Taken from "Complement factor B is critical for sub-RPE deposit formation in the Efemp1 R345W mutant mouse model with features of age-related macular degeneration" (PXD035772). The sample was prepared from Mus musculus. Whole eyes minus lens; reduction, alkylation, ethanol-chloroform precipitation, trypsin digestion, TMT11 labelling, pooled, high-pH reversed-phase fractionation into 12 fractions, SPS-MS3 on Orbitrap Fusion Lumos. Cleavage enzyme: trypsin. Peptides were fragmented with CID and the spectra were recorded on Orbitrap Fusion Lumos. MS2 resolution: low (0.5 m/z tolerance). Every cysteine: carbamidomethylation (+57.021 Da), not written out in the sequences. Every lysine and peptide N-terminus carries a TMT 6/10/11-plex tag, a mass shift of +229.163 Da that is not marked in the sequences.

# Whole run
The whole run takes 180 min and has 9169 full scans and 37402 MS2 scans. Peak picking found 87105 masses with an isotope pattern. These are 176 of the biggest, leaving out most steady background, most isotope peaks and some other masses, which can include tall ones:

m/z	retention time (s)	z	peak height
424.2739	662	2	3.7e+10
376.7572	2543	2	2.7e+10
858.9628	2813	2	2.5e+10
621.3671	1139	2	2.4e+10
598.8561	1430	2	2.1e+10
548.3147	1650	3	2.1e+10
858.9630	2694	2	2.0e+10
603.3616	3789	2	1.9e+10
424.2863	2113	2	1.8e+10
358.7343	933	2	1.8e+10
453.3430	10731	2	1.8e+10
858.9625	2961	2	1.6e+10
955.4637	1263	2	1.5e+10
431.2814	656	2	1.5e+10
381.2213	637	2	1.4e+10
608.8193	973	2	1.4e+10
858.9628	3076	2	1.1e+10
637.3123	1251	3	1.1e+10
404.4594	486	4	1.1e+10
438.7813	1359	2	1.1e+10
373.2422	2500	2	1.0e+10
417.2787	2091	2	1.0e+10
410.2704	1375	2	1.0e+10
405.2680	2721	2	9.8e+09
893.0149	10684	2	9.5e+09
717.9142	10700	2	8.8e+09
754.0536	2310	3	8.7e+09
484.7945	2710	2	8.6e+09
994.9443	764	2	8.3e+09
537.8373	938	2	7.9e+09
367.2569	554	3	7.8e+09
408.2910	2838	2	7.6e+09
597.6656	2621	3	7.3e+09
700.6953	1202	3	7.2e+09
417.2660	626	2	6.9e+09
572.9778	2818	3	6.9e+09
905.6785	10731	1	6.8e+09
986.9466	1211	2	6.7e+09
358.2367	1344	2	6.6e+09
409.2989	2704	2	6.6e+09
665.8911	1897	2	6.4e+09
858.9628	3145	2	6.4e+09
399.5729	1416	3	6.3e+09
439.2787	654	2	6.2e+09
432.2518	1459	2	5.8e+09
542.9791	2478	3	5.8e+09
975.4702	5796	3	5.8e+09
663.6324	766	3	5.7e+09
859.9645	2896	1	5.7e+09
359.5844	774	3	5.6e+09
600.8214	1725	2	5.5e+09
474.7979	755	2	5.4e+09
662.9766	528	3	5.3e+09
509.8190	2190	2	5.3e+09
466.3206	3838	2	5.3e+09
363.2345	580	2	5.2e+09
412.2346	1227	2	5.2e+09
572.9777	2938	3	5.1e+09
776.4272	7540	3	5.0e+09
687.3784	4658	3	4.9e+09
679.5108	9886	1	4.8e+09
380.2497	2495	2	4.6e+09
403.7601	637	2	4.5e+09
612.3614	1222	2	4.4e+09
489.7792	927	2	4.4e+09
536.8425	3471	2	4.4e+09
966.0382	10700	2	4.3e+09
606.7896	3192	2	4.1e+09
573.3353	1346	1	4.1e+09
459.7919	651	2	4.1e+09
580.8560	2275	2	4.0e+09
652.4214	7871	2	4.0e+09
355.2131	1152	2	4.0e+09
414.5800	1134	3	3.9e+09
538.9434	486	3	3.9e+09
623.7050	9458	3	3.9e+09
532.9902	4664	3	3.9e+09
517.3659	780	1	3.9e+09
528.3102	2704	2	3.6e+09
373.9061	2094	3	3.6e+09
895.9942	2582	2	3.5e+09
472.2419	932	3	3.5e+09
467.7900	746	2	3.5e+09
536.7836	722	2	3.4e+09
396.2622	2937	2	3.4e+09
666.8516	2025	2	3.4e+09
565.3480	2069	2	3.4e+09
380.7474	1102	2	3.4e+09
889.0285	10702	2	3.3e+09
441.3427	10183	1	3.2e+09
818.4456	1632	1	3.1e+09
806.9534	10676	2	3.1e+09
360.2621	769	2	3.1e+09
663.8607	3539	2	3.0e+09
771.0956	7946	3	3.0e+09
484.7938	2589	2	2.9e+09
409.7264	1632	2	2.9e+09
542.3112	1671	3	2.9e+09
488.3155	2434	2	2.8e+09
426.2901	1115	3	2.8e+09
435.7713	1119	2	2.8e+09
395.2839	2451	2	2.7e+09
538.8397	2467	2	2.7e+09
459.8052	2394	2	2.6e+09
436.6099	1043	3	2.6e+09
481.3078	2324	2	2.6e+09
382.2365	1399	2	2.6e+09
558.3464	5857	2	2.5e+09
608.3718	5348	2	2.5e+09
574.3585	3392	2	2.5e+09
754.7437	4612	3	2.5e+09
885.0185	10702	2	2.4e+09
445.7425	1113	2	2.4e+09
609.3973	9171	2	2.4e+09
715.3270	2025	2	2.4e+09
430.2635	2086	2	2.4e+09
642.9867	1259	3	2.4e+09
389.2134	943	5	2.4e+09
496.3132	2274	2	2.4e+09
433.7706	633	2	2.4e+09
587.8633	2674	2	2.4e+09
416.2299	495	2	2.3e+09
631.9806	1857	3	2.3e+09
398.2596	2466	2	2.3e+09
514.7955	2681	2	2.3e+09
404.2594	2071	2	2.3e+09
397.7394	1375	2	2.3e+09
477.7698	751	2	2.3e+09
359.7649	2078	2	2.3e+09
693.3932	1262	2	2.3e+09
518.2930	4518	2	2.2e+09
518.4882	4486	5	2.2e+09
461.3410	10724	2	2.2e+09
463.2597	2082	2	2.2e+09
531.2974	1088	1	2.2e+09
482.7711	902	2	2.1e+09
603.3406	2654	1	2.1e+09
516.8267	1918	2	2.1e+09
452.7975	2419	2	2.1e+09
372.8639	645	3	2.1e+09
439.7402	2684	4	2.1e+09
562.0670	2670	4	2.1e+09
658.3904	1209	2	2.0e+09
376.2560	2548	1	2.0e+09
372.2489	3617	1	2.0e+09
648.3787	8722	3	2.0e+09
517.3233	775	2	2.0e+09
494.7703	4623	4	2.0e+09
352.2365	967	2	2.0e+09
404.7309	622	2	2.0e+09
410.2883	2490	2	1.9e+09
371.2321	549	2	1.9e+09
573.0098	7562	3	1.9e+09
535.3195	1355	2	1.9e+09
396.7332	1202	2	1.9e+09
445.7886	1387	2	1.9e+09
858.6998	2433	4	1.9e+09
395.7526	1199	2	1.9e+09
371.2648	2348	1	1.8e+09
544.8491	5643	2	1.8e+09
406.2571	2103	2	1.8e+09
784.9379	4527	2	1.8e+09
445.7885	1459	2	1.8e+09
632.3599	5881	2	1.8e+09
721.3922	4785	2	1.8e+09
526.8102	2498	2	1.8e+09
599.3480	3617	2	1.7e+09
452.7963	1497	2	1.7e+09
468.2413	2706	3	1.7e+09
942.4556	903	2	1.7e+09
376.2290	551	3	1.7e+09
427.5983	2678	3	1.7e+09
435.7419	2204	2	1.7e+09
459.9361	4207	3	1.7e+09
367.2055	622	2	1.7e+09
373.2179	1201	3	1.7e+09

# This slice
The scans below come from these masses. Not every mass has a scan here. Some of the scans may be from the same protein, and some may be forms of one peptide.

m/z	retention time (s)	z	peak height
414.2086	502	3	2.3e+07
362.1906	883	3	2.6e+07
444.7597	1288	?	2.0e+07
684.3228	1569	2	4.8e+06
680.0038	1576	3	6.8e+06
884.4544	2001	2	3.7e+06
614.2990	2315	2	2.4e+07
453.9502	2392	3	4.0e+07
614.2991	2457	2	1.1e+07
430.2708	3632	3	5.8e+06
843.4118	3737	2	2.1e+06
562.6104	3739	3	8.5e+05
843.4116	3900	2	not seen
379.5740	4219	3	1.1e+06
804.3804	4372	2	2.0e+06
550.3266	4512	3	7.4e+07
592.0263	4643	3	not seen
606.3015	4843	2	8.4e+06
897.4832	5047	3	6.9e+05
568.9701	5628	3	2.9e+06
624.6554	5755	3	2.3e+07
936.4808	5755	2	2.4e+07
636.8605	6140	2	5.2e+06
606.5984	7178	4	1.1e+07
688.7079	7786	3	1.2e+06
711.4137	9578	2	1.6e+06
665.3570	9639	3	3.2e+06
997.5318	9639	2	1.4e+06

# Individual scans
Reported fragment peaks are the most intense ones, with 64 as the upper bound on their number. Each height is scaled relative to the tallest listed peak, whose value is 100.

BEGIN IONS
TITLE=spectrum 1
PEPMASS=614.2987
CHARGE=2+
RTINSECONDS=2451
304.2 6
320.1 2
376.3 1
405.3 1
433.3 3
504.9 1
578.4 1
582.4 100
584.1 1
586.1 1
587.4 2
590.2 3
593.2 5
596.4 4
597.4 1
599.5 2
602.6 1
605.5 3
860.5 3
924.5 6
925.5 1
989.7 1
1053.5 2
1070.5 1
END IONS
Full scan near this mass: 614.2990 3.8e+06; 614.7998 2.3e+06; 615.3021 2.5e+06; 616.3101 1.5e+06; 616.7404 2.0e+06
First choice: LM[Oxidation]SSMEER [tentative] or LMSSM[Oxidation]EER [doubtful]
Source protein: EMILIN-1 (Emilin1, Q99K41)
Fragments explained for the first candidate: 304.2 -> y2 | 433.3 -> y3 | 605.5 -> precursor-H2O²⁺ | 924.5 -> b6 | 925.5 -> b6 iso1 | 1053.5 -> b7

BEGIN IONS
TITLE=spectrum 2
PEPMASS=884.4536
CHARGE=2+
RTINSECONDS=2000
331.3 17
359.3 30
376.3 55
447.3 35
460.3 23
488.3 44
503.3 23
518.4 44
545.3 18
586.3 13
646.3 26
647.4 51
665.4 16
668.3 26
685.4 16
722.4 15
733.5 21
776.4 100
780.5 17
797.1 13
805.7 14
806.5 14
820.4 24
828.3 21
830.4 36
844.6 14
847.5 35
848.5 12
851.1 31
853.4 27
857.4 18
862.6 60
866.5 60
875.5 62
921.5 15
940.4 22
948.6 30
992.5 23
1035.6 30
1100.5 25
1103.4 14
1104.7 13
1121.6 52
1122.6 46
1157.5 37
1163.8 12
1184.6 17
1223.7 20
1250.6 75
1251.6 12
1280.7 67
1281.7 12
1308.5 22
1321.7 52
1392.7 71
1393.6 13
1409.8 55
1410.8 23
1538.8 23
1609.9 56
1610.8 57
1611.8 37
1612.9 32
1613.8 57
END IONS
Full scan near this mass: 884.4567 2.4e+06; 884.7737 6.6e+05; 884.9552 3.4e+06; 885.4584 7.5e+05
First choice: EEGTSSTAEEAAK [confident]
Source protein: Methionine aminopeptidase 2 (Metap2, O08663)
Peaks accounted for: 331.3 -> a1 | 359.3 -> b1 | 376.3 -> y1 | 447.3 -> y2 | 460.3 -> a2 | 488.3 -> b2 | 518.4 -> y3 or y8²⁺ | 545.3 -> b3 | 646.3 -> b4 | 647.4 -> y4 | 733.5 -> b5 | 776.4 -> y5 | 820.4 -> b6 | 847.5 -> y6 | 848.5 -> y6 iso1 | 875.5 -> precursor-H2O²⁺ | 921.5 -> b7 | 948.6 -> y7 | 992.5 -> b8 | 1035.6 -> y8 | 1103.4 -> b9-H2O | 1121.6 -> b9 | 1122.6 -> y9 | 1223.7 -> y10 | 1250.6 -> b10 | 1251.6 -> b10 iso1 | 1280.7 -> y11 | 1281.7 -> y11 iso1 | 1321.7 -> b11 | 1392.7 -> b12 | 1393.6 -> b12 iso1 | 1409.8 -> y12 | 1410.8 -> y12 iso1

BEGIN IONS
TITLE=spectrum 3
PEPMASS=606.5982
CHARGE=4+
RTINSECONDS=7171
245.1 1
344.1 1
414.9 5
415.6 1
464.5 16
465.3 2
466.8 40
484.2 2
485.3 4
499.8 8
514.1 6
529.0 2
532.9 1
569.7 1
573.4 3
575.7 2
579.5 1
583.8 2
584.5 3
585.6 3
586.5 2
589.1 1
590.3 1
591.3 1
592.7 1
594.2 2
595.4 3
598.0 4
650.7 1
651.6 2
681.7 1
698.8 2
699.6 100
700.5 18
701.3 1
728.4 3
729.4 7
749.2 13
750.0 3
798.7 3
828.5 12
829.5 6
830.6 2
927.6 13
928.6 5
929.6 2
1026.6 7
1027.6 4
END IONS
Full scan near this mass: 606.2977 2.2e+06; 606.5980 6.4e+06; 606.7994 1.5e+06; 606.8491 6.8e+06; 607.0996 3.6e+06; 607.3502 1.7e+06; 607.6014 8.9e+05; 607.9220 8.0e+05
First choice: VGVVDEVVPEDQVHSKAR picked at isotope +2 [leaning] or VGVVDEVVPEDQ[Deamidated]VHSKAR picked at isotope +1 [doubtful]
Source protein: Enoyl-CoA delta isomerase 1, mitochondrial (Eci1, P42125), if the peptide is right
Fragments explained for the first candidate: 485.3 -> b3 | 584.5 -> b4 | 699.6 -> b5 | 700.5 -> b5 iso1 | 828.5 -> b6 | 829.5 -> b6 iso1 | 927.6 -> b7 | 928.6 -> b7 iso1 | 1026.6 -> b8 | 1027.6 -> b8 iso1

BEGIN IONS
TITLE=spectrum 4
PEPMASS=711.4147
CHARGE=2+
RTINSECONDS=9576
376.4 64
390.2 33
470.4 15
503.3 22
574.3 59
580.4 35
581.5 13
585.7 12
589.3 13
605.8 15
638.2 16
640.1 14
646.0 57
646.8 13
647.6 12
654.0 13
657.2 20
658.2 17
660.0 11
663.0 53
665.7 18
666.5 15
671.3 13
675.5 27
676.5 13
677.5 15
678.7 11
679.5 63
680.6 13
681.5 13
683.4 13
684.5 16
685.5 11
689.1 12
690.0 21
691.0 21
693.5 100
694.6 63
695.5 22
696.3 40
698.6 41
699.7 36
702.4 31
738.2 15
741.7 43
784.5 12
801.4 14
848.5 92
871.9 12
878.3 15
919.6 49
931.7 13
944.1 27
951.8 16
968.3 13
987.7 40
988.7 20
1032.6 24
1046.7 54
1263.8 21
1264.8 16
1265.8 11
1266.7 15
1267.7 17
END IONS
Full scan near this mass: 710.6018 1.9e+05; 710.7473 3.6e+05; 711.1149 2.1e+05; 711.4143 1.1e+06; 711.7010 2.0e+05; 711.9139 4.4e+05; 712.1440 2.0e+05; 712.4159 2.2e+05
First choice: CIAPIFDK [confident]
Source protein: Myopalladin (Mypn, Q5DTJ9)
Peaks accounted for: 376.4 -> y1 | 390.2 -> b1 | 503.3 -> b2 | 574.3 -> b3 | 671.3 -> b4 | 702.4 -> precursor-H2O²⁺ | 784.5 -> b5 | 848.5 -> y5 | 919.6 -> y6 | 931.7 -> b6 | 1032.6 -> y7 | 1046.7 -> b7

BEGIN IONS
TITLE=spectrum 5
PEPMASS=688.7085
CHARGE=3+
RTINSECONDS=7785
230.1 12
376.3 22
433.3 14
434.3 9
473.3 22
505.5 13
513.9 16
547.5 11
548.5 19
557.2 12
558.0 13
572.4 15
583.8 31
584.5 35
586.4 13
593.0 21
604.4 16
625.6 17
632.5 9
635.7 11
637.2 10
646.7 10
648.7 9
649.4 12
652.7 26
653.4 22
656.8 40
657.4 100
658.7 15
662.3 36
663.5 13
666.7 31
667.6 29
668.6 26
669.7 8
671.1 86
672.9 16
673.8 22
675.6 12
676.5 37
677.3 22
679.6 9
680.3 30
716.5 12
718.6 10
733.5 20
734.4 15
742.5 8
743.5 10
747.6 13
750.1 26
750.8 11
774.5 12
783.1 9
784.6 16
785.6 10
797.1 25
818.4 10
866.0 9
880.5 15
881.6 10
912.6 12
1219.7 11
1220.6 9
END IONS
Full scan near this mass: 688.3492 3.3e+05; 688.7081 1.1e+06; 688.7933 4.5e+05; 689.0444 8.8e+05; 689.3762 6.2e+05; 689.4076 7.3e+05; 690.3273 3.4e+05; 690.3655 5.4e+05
First choice: GGDIIVQNSAFADNGK [fairly confident]
Source protein: Cell surface hyaluronidase (Cemip2, Q5FWI3)
Peaks accounted for: 376.3 -> y1 | 433.3 -> y2 | 513.9 -> b8²⁺ | 547.5 -> y3 | 548.5 -> b9-H2O²⁺ | 572.4 -> b4 | 583.8 -> b10-H2O²⁺ | 593.0 -> b10²⁺ | 657.4 -> b11-H2O²⁺ or a5 | 662.3 -> y4 | 663.5 -> y4 iso1 | 666.7 -> b11²⁺ | 716.5 -> y5-NH3 | 733.5 -> y5 | 784.6 -> b6 | 785.6 -> b6 iso1 | 880.5 -> y6 | 881.6 -> y6 iso1 | 912.6 -> b7

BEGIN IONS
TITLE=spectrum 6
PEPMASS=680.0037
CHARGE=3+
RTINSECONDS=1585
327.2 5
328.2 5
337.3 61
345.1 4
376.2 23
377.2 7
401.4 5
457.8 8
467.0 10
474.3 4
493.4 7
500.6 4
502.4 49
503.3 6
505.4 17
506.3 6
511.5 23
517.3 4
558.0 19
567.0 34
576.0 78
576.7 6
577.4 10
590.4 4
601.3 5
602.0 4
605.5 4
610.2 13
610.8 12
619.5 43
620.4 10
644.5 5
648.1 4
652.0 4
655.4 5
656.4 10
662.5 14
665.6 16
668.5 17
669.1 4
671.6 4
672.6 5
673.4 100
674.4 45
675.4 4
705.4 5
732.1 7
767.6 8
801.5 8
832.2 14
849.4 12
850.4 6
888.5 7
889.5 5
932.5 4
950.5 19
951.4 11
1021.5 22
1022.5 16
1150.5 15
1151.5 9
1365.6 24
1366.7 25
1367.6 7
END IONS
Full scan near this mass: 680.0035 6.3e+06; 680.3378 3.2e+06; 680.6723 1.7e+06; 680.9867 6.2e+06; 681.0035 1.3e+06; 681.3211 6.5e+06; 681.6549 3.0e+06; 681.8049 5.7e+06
First choice: ESGSDGSTAESQPAEK [confident]
Source protein: Deoxynucleotidyltransferase terminal-interacting protein 2 (Dnttip2, Q8R2M2)
Peaks accounted for: 337.3 -> y4²⁺ | 376.2 -> y1 | 377.2 -> y1 iso1 | 401.4 -> y5²⁺ | 467.0 -> b8-H2O²⁺ | 502.4 -> b9-H2O²⁺ | 505.4 -> y2 | 506.3 -> y2 iso1 | 511.5 -> b9²⁺ | 567.0 -> b10-H2O²⁺ | 576.0 -> b10²⁺ | 590.4 -> b4 | 619.5 -> b11²⁺ | 655.4 -> y4-H2O | 656.4 -> y4-NH3 | 673.4 -> y4 | 674.4 -> y4 iso1 | 705.4 -> b5 | 767.6 -> b14²⁺ | 801.5 -> y5 | 832.2 -> b15²⁺ | 849.4 -> b7 | 850.4 -> b7 iso1 | 888.5 -> y6 | 889.5 -> y6 iso1 | 932.5 -> b8-H2O | 950.5 -> b8 | 951.4 -> b8 iso1 | 1021.5 -> b9 | 1022.5 -> b9 iso1 | 1150.5 -> b10 | 1151.5 -> b10 iso1 | 1365.6 -> b12 | 1366.7 -> b12 iso1

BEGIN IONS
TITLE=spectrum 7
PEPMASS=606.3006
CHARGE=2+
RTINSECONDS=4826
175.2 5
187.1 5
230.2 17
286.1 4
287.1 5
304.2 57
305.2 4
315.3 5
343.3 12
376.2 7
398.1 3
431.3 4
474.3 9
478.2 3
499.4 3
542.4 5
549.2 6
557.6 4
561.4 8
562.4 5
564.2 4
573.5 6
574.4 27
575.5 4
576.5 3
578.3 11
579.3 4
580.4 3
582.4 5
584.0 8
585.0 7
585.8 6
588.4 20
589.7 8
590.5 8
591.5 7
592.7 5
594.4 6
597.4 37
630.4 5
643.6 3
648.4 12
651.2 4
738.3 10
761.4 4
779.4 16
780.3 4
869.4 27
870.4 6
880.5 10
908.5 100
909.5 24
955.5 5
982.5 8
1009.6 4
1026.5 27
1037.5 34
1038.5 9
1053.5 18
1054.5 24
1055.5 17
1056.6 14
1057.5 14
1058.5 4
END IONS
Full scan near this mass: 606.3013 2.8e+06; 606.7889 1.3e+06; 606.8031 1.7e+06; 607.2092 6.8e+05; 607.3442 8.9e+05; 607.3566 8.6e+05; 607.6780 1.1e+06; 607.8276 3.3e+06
First choice: LMSSMEER [confident]
Source protein: EMILIN-1 (Emilin1, Q99K41)
Peaks accounted for: 175.2 -> y1 | 286.1 -> y2-H2O | 287.1 -> y2-NH3 | 304.2 -> y2 | 315.3 -> a1 | 343.3 -> b1 | 474.3 -> b2 | 561.4 -> b3 | 564.2 -> y4 | 597.4 -> precursor-H2O²⁺ | 630.4 -> b4-H2O | 648.4 -> b4 | 651.2 -> y5 | 738.3 -> y6 | 761.4 -> b5-H2O | 779.4 -> b5 | 780.3 -> b5 iso1 | 869.4 -> y7 | 870.4 -> y7 iso1 | 880.5 -> a6 | 908.5 -> b6 | 909.5 -> b6 iso1 | 1037.5 -> b7 | 1038.5 -> b7 iso1

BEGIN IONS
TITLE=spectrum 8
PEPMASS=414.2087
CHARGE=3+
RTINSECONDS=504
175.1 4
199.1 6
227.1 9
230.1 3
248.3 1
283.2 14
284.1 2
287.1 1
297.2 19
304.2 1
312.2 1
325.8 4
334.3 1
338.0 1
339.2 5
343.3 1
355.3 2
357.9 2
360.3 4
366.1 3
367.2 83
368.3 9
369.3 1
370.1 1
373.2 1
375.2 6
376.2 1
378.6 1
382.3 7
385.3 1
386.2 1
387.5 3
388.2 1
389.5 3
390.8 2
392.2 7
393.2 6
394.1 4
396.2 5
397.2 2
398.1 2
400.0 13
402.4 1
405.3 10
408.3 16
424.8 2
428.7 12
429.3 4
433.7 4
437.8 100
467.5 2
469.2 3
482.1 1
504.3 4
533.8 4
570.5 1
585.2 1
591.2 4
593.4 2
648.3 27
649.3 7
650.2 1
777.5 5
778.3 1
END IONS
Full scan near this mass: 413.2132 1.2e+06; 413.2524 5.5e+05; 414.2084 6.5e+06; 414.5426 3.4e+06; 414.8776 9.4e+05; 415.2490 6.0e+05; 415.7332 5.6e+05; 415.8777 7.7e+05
First choice: HPEGSEAER [confident]
Source protein: Protein-glutamine gamma-glutamyltransferase K (Tgm1, Q9JLF6)
Peaks accounted for: 175.1 -> y1 | 297.2 -> b3²⁺ | 325.8 -> b4²⁺ | 339.2 -> a1 | 367.2 -> b1 | 368.3 -> b1 iso1 | 375.2 -> y3 | 376.2 -> y3 iso1 | 408.3 -> precursor-H2O³⁺ | 428.7 -> y8-H2O²⁺ | 433.7 -> b6²⁺ | 437.8 -> y8²⁺ | 469.2 -> b7²⁺ | 504.3 -> y4 | 533.8 -> b8²⁺ | 591.2 -> y5 | 648.3 -> y6 | 649.3 -> y6 iso1

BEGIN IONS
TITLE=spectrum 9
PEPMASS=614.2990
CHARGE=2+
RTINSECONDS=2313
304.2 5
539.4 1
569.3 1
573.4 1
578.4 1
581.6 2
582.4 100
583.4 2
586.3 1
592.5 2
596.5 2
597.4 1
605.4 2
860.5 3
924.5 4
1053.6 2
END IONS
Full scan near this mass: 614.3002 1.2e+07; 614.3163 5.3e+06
Relative to scan 7, the neutral mass is about 16.00 Da heavier. The peaks in common include that scan's y2. Moved by the same mass: that scan's b6 to 924.5, b7 to 1053.6.
First choice: LM[Oxidation]SSMEER [tentative] or LMSSM[Oxidation]EER [doubtful]
Source protein: EMILIN-1 (Emilin1, Q99K41)
Fragments explained for the first candidate: 304.2 -> y2 | 605.4 -> precursor-H2O²⁺ | 924.5 -> b6 | 1053.6 -> b7

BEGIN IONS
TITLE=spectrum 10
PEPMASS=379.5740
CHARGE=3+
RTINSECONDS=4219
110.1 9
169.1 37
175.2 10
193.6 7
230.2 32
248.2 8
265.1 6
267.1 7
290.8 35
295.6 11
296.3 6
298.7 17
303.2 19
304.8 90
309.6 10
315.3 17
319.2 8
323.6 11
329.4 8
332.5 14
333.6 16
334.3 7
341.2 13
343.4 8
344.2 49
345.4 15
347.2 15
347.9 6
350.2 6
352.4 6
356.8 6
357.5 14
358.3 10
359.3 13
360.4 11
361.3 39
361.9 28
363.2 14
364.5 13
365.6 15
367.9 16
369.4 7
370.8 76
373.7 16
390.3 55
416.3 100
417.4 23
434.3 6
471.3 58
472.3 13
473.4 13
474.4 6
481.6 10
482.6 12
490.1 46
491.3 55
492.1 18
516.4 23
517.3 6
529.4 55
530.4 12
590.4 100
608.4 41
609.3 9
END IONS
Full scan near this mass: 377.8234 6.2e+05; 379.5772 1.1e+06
First choice: LQHLIQR [confident]
Source protein: Centrosomal protein of 135 kDa (Cep135, Q6P5D4)
Peaks accounted for: 110.1 -> immonium H | 175.2 -> y1 | 265.1 -> y4²⁺ | 303.2 -> y2 | 304.8 -> b3²⁺ | 315.3 -> a1 | 333.6 -> y5²⁺ | 361.3 -> b4²⁺ | 373.7 -> precursor-H2O³⁺ | 416.3 -> y3 | 417.4 -> y3 iso1 | 471.3 -> b2 | 472.3 -> b2 iso1 | 529.4 -> y4 | 530.4 -> y4 iso1 | 590.4 -> b3-H2O | 608.4 -> b3 | 609.3 -> b3 iso1

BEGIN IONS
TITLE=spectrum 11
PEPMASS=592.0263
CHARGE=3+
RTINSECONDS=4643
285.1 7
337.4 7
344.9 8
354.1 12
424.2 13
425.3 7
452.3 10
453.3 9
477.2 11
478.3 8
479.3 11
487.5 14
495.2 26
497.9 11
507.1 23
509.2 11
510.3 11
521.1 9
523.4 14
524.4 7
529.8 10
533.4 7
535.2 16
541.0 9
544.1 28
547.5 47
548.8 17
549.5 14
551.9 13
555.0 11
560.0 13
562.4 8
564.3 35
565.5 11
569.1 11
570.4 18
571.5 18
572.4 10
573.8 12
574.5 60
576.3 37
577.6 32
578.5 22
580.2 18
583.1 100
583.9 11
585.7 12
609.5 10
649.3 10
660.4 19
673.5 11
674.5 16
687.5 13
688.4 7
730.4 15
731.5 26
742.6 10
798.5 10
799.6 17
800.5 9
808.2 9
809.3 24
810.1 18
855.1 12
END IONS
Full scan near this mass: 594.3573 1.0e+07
First choice: no reliable match

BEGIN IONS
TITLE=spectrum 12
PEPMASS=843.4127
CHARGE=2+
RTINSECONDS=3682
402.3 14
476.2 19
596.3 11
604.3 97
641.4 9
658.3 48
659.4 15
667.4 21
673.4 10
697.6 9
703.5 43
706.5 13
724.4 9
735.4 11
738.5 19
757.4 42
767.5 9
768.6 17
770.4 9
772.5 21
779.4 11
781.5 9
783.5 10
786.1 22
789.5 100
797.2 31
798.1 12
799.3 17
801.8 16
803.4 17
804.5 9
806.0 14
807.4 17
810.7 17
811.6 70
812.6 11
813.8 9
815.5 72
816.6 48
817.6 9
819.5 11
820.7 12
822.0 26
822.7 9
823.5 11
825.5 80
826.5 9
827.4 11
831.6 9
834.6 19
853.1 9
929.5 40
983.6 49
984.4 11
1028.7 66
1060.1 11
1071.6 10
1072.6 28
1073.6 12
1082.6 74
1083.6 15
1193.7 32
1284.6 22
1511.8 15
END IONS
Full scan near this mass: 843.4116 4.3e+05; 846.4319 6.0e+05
First choice: GDSDVPEVPPSSDR [fairly confident]
Source protein: Phosphatidate cytidylyltransferase 1 (Cds1, P98191)
Peaks accounted for: 402.3 -> b2 | 604.3 -> b4 | 658.3 -> y6 | 659.4 -> y6 iso1 | 703.5 -> b5 | 757.4 -> y7 | 772.5 -> a6 | 834.6 -> precursor-H2O²⁺ | 929.5 -> b7 | 983.6 -> y9 | 984.4 -> y9 iso1 | 1028.7 -> b8 | 1082.6 -> y10 | 1083.6 -> y10 iso1 | 1284.6 -> y12 | 1511.8 -> b13

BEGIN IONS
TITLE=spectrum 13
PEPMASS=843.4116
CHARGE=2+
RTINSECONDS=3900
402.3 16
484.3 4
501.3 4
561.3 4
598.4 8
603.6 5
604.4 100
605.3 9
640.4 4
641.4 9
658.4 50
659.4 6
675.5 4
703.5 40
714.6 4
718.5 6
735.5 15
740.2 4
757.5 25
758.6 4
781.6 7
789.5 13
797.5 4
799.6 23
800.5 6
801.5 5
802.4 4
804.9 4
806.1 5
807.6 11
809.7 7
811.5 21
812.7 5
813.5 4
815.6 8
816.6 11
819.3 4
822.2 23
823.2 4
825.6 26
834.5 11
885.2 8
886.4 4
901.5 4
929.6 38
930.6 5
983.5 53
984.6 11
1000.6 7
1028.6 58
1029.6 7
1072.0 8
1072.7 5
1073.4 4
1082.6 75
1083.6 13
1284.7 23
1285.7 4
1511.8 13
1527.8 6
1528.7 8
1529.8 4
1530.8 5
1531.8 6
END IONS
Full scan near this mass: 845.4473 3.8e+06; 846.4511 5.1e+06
The same precursor as scan 12, but 4 min later. Shared peaks include that scan's b7, b8, b13, y6, y7, y9, y10 and y12.
First choice: GDSDVPEVPPSSDR [confident]
Source protein: Phosphatidate cytidylyltransferase 1 (Cds1, P98191)
Peaks accounted for: 402.3 -> b2 | 561.3 -> y5 | 604.4 -> b4 | 605.3 -> b4 iso1 | 640.4 -> y6-H2O | 641.4 -> y6-NH3 | 658.4 -> y6 | 659.4 -> y6 iso1 | 675.5 -> a5 | 703.5 -> b5 | 757.5 -> y7 | 758.6 -> y7 iso1 | 800.5 -> b6 | 834.5 -> precursor-H2O²⁺ | 901.5 -> a7 | 929.6 -> b7 | 930.6 -> b7 iso1 | 983.5 -> y9 | 984.6 -> y9 iso1 | 1000.6 -> a8 | 1028.6 -> b8 | 1029.6 -> b8 iso1 | 1082.6 -> y10 | 1083.6 -> y10 iso1 | 1284.7 -> y12 | 1285.7 -> y12 iso1 | 1511.8 -> b13

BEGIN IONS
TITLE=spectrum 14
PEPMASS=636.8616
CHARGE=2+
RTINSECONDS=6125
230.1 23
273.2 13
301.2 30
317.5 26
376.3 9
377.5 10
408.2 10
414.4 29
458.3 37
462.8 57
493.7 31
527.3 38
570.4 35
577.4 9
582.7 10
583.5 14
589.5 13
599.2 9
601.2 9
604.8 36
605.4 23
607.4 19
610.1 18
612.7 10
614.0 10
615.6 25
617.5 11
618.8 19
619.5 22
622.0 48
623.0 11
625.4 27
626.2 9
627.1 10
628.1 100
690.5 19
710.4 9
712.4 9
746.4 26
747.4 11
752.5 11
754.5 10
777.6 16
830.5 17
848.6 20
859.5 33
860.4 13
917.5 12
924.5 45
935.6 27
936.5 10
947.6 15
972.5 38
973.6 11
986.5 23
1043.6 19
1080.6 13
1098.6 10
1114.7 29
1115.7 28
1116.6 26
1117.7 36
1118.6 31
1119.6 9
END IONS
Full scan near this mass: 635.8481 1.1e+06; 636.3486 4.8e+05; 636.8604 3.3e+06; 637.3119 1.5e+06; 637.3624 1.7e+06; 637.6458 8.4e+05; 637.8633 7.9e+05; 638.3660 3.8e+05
First choice: ALIYSASYR [confident]
Source protein: Immunoglobulin kappa variable 6-15 (Igkv6-15, A0A140T8M5)
Peaks accounted for: 273.2 -> a1 | 301.2 -> b1 | 408.2 -> y3-NH3 | 414.4 -> b2 | 527.3 -> b3 | 628.1 -> precursor-H2O²⁺ | 690.5 -> b4 | 746.4 -> y6 | 747.4 -> y6 iso1 | 777.6 -> b5 | 830.5 -> b6-H2O | 848.6 -> b6 | 859.5 -> y7 | 860.4 -> y7 iso1 | 917.5 -> b7-H2O | 935.6 -> b7 | 936.5 -> b7 iso1 | 972.5 -> y8 | 973.6 -> y8 iso1 | 1080.6 -> b8-H2O | 1098.6 -> b8

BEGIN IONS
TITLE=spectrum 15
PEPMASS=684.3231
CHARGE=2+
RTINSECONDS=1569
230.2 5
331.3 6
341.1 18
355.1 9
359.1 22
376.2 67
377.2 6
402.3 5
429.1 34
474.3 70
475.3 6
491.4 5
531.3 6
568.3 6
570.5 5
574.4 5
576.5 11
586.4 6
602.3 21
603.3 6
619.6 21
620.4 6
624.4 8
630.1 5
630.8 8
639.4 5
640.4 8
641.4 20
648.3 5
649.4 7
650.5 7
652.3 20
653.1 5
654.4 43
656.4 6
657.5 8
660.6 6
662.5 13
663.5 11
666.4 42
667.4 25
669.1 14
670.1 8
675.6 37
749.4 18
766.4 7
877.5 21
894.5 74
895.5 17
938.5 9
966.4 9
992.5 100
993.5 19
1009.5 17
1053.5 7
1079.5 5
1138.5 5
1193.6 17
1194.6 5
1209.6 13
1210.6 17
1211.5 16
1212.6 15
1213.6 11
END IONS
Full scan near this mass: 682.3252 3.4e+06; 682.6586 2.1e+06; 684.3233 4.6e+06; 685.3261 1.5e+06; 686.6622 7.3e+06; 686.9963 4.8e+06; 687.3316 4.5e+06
First choice: EDGAFQDSNR [confident]
Source protein: Hephaestin (Heph, Q9Z0Z4)
Peaks accounted for: 331.3 -> a1 | 359.1 -> b1 or y3-NH3 | 376.2 -> y3 | 377.2 -> y3 iso1 | 474.3 -> b2 | 475.3 -> b2 iso1 | 491.4 -> y4 | 531.3 -> b3 | 574.4 -> a4 | 602.3 -> b4 | 603.3 -> b4 iso1 | 675.6 -> precursor-H2O²⁺ | 749.4 -> b5 | 766.4 -> y6 | 877.5 -> b6 | 894.5 -> y8 | 895.5 -> y8 iso1 | 992.5 -> b7 | 993.5 -> b7 iso1 | 1009.5 -> y9 | 1079.5 -> b8 | 1193.6 -> b9 | 1194.6 -> b9 iso1

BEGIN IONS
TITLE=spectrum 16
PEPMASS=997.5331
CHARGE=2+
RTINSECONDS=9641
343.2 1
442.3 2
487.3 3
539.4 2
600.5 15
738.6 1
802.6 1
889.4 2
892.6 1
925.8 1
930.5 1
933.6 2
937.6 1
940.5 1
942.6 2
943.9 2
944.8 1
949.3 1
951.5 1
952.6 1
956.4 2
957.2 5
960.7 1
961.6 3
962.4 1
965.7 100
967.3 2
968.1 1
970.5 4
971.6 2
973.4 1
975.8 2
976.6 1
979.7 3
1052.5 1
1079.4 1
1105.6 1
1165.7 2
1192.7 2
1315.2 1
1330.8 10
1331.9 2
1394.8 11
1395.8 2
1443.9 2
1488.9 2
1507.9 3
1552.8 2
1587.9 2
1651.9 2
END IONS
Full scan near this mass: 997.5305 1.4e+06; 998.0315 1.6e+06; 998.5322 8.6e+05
First choice: LVGGM[Oxidation]VSYLNDLPSQR [confident]
Source protein: Peroxisomal acyl-coenzyme A oxidase 1 (Acox1, Q9R0H0)
Peaks accounted for: 487.3 -> y4 | 600.5 -> y5 | 1165.7 -> b9 | 1192.7 -> y10 | 1394.8 -> b11 | 1395.8 -> b11 iso1 | 1507.9 -> b12

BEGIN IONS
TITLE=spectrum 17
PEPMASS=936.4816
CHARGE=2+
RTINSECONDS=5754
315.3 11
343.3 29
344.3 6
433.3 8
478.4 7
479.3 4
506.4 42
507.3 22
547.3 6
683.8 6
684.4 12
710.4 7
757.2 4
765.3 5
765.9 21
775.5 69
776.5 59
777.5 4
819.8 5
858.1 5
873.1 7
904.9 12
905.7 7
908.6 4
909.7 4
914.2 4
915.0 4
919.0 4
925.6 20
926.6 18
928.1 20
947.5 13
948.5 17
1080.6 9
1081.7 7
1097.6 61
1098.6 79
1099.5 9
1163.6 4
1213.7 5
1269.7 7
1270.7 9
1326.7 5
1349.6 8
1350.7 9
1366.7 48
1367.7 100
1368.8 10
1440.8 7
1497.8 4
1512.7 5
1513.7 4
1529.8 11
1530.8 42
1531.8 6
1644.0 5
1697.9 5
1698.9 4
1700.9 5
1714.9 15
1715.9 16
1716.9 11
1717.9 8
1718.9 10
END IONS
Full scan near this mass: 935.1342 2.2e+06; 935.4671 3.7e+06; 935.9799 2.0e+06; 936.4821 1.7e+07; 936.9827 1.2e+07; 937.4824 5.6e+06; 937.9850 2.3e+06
First choice: IYPGDGDTNYNGK [confident]
Source protein: Immunoglobulin heavy variable 1-82 (Ighv1-82, A0A0G2JEU7)
Peaks accounted for: 315.3 -> a1 | 343.3 -> b1 | 433.3 -> y2 | 478.4 -> a2 | 506.4 -> b2 | 547.3 -> y3 | 683.8 -> y11²⁺ | 710.4 -> y4 | 775.5 -> b5 | 908.6 -> y6-NH3 | 925.6 -> y6 | 947.5 -> b7 | 1080.6 -> y8-NH3 | 1081.7 -> y8-NH3 iso1 | 1097.6 -> y8 | 1269.7 -> y10 | 1349.6 -> y11-NH3 | 1366.7 -> y11 | 1512.7 -> y12-NH3 | 1513.7 -> y12-NH3 iso1 | 1529.8 -> y12

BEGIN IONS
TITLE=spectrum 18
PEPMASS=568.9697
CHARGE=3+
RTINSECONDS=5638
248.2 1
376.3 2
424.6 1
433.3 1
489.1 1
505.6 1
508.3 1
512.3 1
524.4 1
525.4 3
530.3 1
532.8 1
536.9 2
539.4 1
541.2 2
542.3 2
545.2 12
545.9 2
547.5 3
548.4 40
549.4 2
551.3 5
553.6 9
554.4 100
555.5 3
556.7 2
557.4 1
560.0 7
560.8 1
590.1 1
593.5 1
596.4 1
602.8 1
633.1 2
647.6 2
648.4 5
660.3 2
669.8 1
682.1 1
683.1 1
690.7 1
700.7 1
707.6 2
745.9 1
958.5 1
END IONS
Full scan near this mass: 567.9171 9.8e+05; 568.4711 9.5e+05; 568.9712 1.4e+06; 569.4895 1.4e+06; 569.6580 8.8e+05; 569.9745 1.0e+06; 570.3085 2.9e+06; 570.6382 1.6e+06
First choice: none found

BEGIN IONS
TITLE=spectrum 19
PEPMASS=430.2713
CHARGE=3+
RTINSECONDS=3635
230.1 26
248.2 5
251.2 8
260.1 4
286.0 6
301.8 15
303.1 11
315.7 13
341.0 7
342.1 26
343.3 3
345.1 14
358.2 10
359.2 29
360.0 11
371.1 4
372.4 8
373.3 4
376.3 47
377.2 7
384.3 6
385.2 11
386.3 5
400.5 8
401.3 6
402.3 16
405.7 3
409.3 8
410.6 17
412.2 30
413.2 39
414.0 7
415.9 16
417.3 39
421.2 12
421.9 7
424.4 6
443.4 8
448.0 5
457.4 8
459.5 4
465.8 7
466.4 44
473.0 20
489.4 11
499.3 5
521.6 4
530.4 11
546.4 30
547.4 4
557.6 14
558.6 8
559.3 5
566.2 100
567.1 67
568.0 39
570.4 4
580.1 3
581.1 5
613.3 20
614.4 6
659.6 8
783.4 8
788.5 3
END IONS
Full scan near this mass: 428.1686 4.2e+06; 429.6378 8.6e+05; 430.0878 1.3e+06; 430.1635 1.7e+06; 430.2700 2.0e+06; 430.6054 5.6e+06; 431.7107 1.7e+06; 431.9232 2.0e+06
First choice: DRELGLK [confident]
Source protein: RILP-like protein 1 (Rilpl1, Q9JJC6)
Peaks accounted for: 251.2 -> b2²⁺ | 315.7 -> b3²⁺ or y6³⁺ | 345.1 -> b1 | 358.2 -> y1-H2O | 359.2 -> y1-NH3 | 372.4 -> b4²⁺ | 376.3 -> y1 | 377.2 -> y1 iso1 | 457.4 -> b6²⁺ | 473.0 -> y6²⁺ | 489.4 -> y2 | 546.4 -> y3 | 547.4 -> y3 iso1 | 613.3 -> b3-NH3 | 614.4 -> b3-NH3 iso1 | 659.6 -> y4 | 788.5 -> y5

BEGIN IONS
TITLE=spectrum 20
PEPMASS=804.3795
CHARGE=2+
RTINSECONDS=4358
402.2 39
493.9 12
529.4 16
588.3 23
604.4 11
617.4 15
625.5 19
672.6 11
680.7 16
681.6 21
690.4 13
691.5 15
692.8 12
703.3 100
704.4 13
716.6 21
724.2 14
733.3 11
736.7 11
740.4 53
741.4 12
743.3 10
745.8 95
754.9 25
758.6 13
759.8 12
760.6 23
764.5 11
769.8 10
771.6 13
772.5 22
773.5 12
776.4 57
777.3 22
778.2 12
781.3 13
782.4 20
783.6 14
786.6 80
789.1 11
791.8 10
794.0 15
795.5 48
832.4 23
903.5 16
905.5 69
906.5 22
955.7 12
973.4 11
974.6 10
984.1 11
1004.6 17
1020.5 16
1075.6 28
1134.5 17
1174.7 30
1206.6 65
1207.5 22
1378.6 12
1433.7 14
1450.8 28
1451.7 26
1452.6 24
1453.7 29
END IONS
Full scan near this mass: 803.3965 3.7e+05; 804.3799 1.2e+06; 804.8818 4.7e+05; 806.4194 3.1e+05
First choice: GDGEDEATAVMGAR [confident]
Source protein: Reticulon-1 (Rtn1, Q8K0T0)
Peaks accounted for: 402.2 -> b2 | 588.3 -> b4 | 604.4 -> y6 | 703.3 -> b5 | 704.4 -> b5 iso1 | 776.4 -> y8 | 777.3 -> y8 iso1 | 795.5 -> precursor-H2O²⁺ | 832.4 -> b6 | 903.5 -> b7 | 905.5 -> y9 | 906.5 -> y9 iso1 | 1004.6 -> b8 | 1020.5 -> y10 | 1075.6 -> b9 | 1174.7 -> b10 | 1206.6 -> y12 | 1207.5 -> y12 iso1 | 1433.7 -> b13

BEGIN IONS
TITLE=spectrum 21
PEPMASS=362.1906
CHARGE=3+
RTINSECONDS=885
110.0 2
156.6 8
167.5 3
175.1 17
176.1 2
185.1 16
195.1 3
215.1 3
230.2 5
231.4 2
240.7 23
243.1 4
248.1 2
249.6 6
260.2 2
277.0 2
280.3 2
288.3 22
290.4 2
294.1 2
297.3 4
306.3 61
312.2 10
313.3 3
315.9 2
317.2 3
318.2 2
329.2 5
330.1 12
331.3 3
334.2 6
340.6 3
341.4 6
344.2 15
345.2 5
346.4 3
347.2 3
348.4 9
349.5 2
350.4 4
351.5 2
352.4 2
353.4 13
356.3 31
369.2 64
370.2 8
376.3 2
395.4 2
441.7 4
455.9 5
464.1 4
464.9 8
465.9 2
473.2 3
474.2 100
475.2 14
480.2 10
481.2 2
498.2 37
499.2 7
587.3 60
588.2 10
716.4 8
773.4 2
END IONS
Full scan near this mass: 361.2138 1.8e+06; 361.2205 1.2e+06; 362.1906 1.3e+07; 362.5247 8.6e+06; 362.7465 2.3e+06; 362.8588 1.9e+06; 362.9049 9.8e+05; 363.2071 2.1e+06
First choice: EDLEGHR [confident]
Source protein: Sodium-driven chloride bicarbonate exchanger (Slc4a10, Q5DTL9)
Peaks accounted for: 110.0 -> immonium H | 156.6 -> y2²⁺ | 175.1 -> y1 | 185.1 -> y3²⁺ | 240.7 -> y4-H2O²⁺ | 249.6 -> y4²⁺ | 306.3 -> y5²⁺ | 312.2 -> y2 | 356.3 -> precursor-H2O³⁺ | 369.2 -> y3 | 370.2 -> y3 iso1 | 455.9 -> b6²⁺ | 474.2 -> b2 | 475.2 -> b2 iso1 | 480.2 -> y4-H2O | 498.2 -> y4 | 499.2 -> y4 iso1 | 587.3 -> b3 | 588.2 -> b3 iso1 | 716.4 -> b4 | 773.4 -> b5

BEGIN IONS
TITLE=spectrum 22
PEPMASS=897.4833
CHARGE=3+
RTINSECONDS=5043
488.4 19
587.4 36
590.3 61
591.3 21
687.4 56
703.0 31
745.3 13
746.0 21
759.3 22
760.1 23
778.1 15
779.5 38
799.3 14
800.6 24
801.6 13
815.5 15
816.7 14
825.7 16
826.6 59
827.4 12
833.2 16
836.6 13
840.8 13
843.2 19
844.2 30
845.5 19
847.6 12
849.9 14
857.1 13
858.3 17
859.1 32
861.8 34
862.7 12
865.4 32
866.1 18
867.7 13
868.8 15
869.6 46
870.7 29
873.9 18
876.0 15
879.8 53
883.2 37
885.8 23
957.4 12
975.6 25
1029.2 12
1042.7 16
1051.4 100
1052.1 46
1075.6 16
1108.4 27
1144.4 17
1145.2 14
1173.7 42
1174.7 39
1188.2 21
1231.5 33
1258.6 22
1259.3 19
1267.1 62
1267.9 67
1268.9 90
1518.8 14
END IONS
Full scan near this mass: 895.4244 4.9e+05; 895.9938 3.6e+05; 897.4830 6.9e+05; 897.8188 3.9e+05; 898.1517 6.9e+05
First choice: SSADSTSARPSQIPTPVSTNTK [fairly confident]
Source protein: Adenomatous polyposis coli protein (Apc, Q61315)
Peaks accounted for: 488.4 -> y7²⁺ | 587.4 -> y9²⁺ | 590.3 -> b4 | 703.0 -> b12²⁺ | 759.3 -> b13²⁺ | 779.5 -> y5 | 858.3 -> b15²⁺ | 865.4 -> b7 | 957.4 -> y16²⁺ | 975.6 -> y7 | 1051.4 -> y18²⁺ | 1075.6 -> b9-NH3 | 1144.4 -> y20²⁺ | 1173.7 -> y9 | 1174.7 -> y9 iso1

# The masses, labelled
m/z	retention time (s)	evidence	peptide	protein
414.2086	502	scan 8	HPEGSEAER	Tgm1
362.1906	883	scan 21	EDLEGHR	Slc4a10
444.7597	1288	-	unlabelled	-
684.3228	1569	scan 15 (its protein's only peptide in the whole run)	EDGAFQDSNR	Heph (rests on one peptide)
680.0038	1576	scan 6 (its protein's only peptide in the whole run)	ESGSDGSTAESQPAEK	Dnttip2 (rests on one peptide)
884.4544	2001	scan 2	EEGTSSTAEEAAK	Metap2
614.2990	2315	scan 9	LM[Oxidation]SSMEER (site uncertain)	Emilin1
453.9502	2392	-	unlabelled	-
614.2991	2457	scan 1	LM[Oxidation]SSMEER (site uncertain)	Emilin1
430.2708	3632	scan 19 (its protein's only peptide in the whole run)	DRELGLK	Rilpl1 (rests on one peptide)
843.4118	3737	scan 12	GDSDVPEVPPSSDR	Cds1
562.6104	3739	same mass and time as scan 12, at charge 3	GDSDVPEVPPSSDR	Cds1
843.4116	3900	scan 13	GDSDVPEVPPSSDR	Cds1
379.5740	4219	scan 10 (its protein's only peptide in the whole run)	LQHLIQR	Cep135 (rests on one peptide)
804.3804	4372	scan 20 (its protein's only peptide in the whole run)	GDGEDEATAVMGAR	Rtn1 (rests on one peptide)
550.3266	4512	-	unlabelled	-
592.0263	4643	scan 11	unlabelled	-
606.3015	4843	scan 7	LMSSMEER	Emilin1
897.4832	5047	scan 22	SSADSTSARPSQIPTPVSTNTK	Apc
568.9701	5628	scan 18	unlabelled	-
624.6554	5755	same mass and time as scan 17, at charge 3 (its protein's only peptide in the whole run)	IYPGDGDTNYNGK	Ighv1-82 (rests on one peptide)
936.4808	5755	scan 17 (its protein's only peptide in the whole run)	IYPGDGDTNYNGK	Ighv1-82 (rests on one peptide)
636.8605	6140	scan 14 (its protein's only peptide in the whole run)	ALIYSASYR	Igkv6-15 (rests on one peptide)
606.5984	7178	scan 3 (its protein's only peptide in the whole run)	VGVVDEVVPEDQVHSKAR picked at isotope +2 (uncertain)	Eci1, if the peptide is right (rests on one peptide)
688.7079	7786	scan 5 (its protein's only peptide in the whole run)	GGDIIVQNSAFADNGK	Cemip2 (rests on one peptide)
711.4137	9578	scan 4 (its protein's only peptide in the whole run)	CIAPIFDK	Mypn (rests on one peptide)
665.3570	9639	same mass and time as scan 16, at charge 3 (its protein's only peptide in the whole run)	LVGGM[Oxidation]VSYLNDLPSQR	Acox1 (rests on one peptide)
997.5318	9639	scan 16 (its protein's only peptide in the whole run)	LVGGM[Oxidation]VSYLNDLPSQR	Acox1 (rests on one peptide)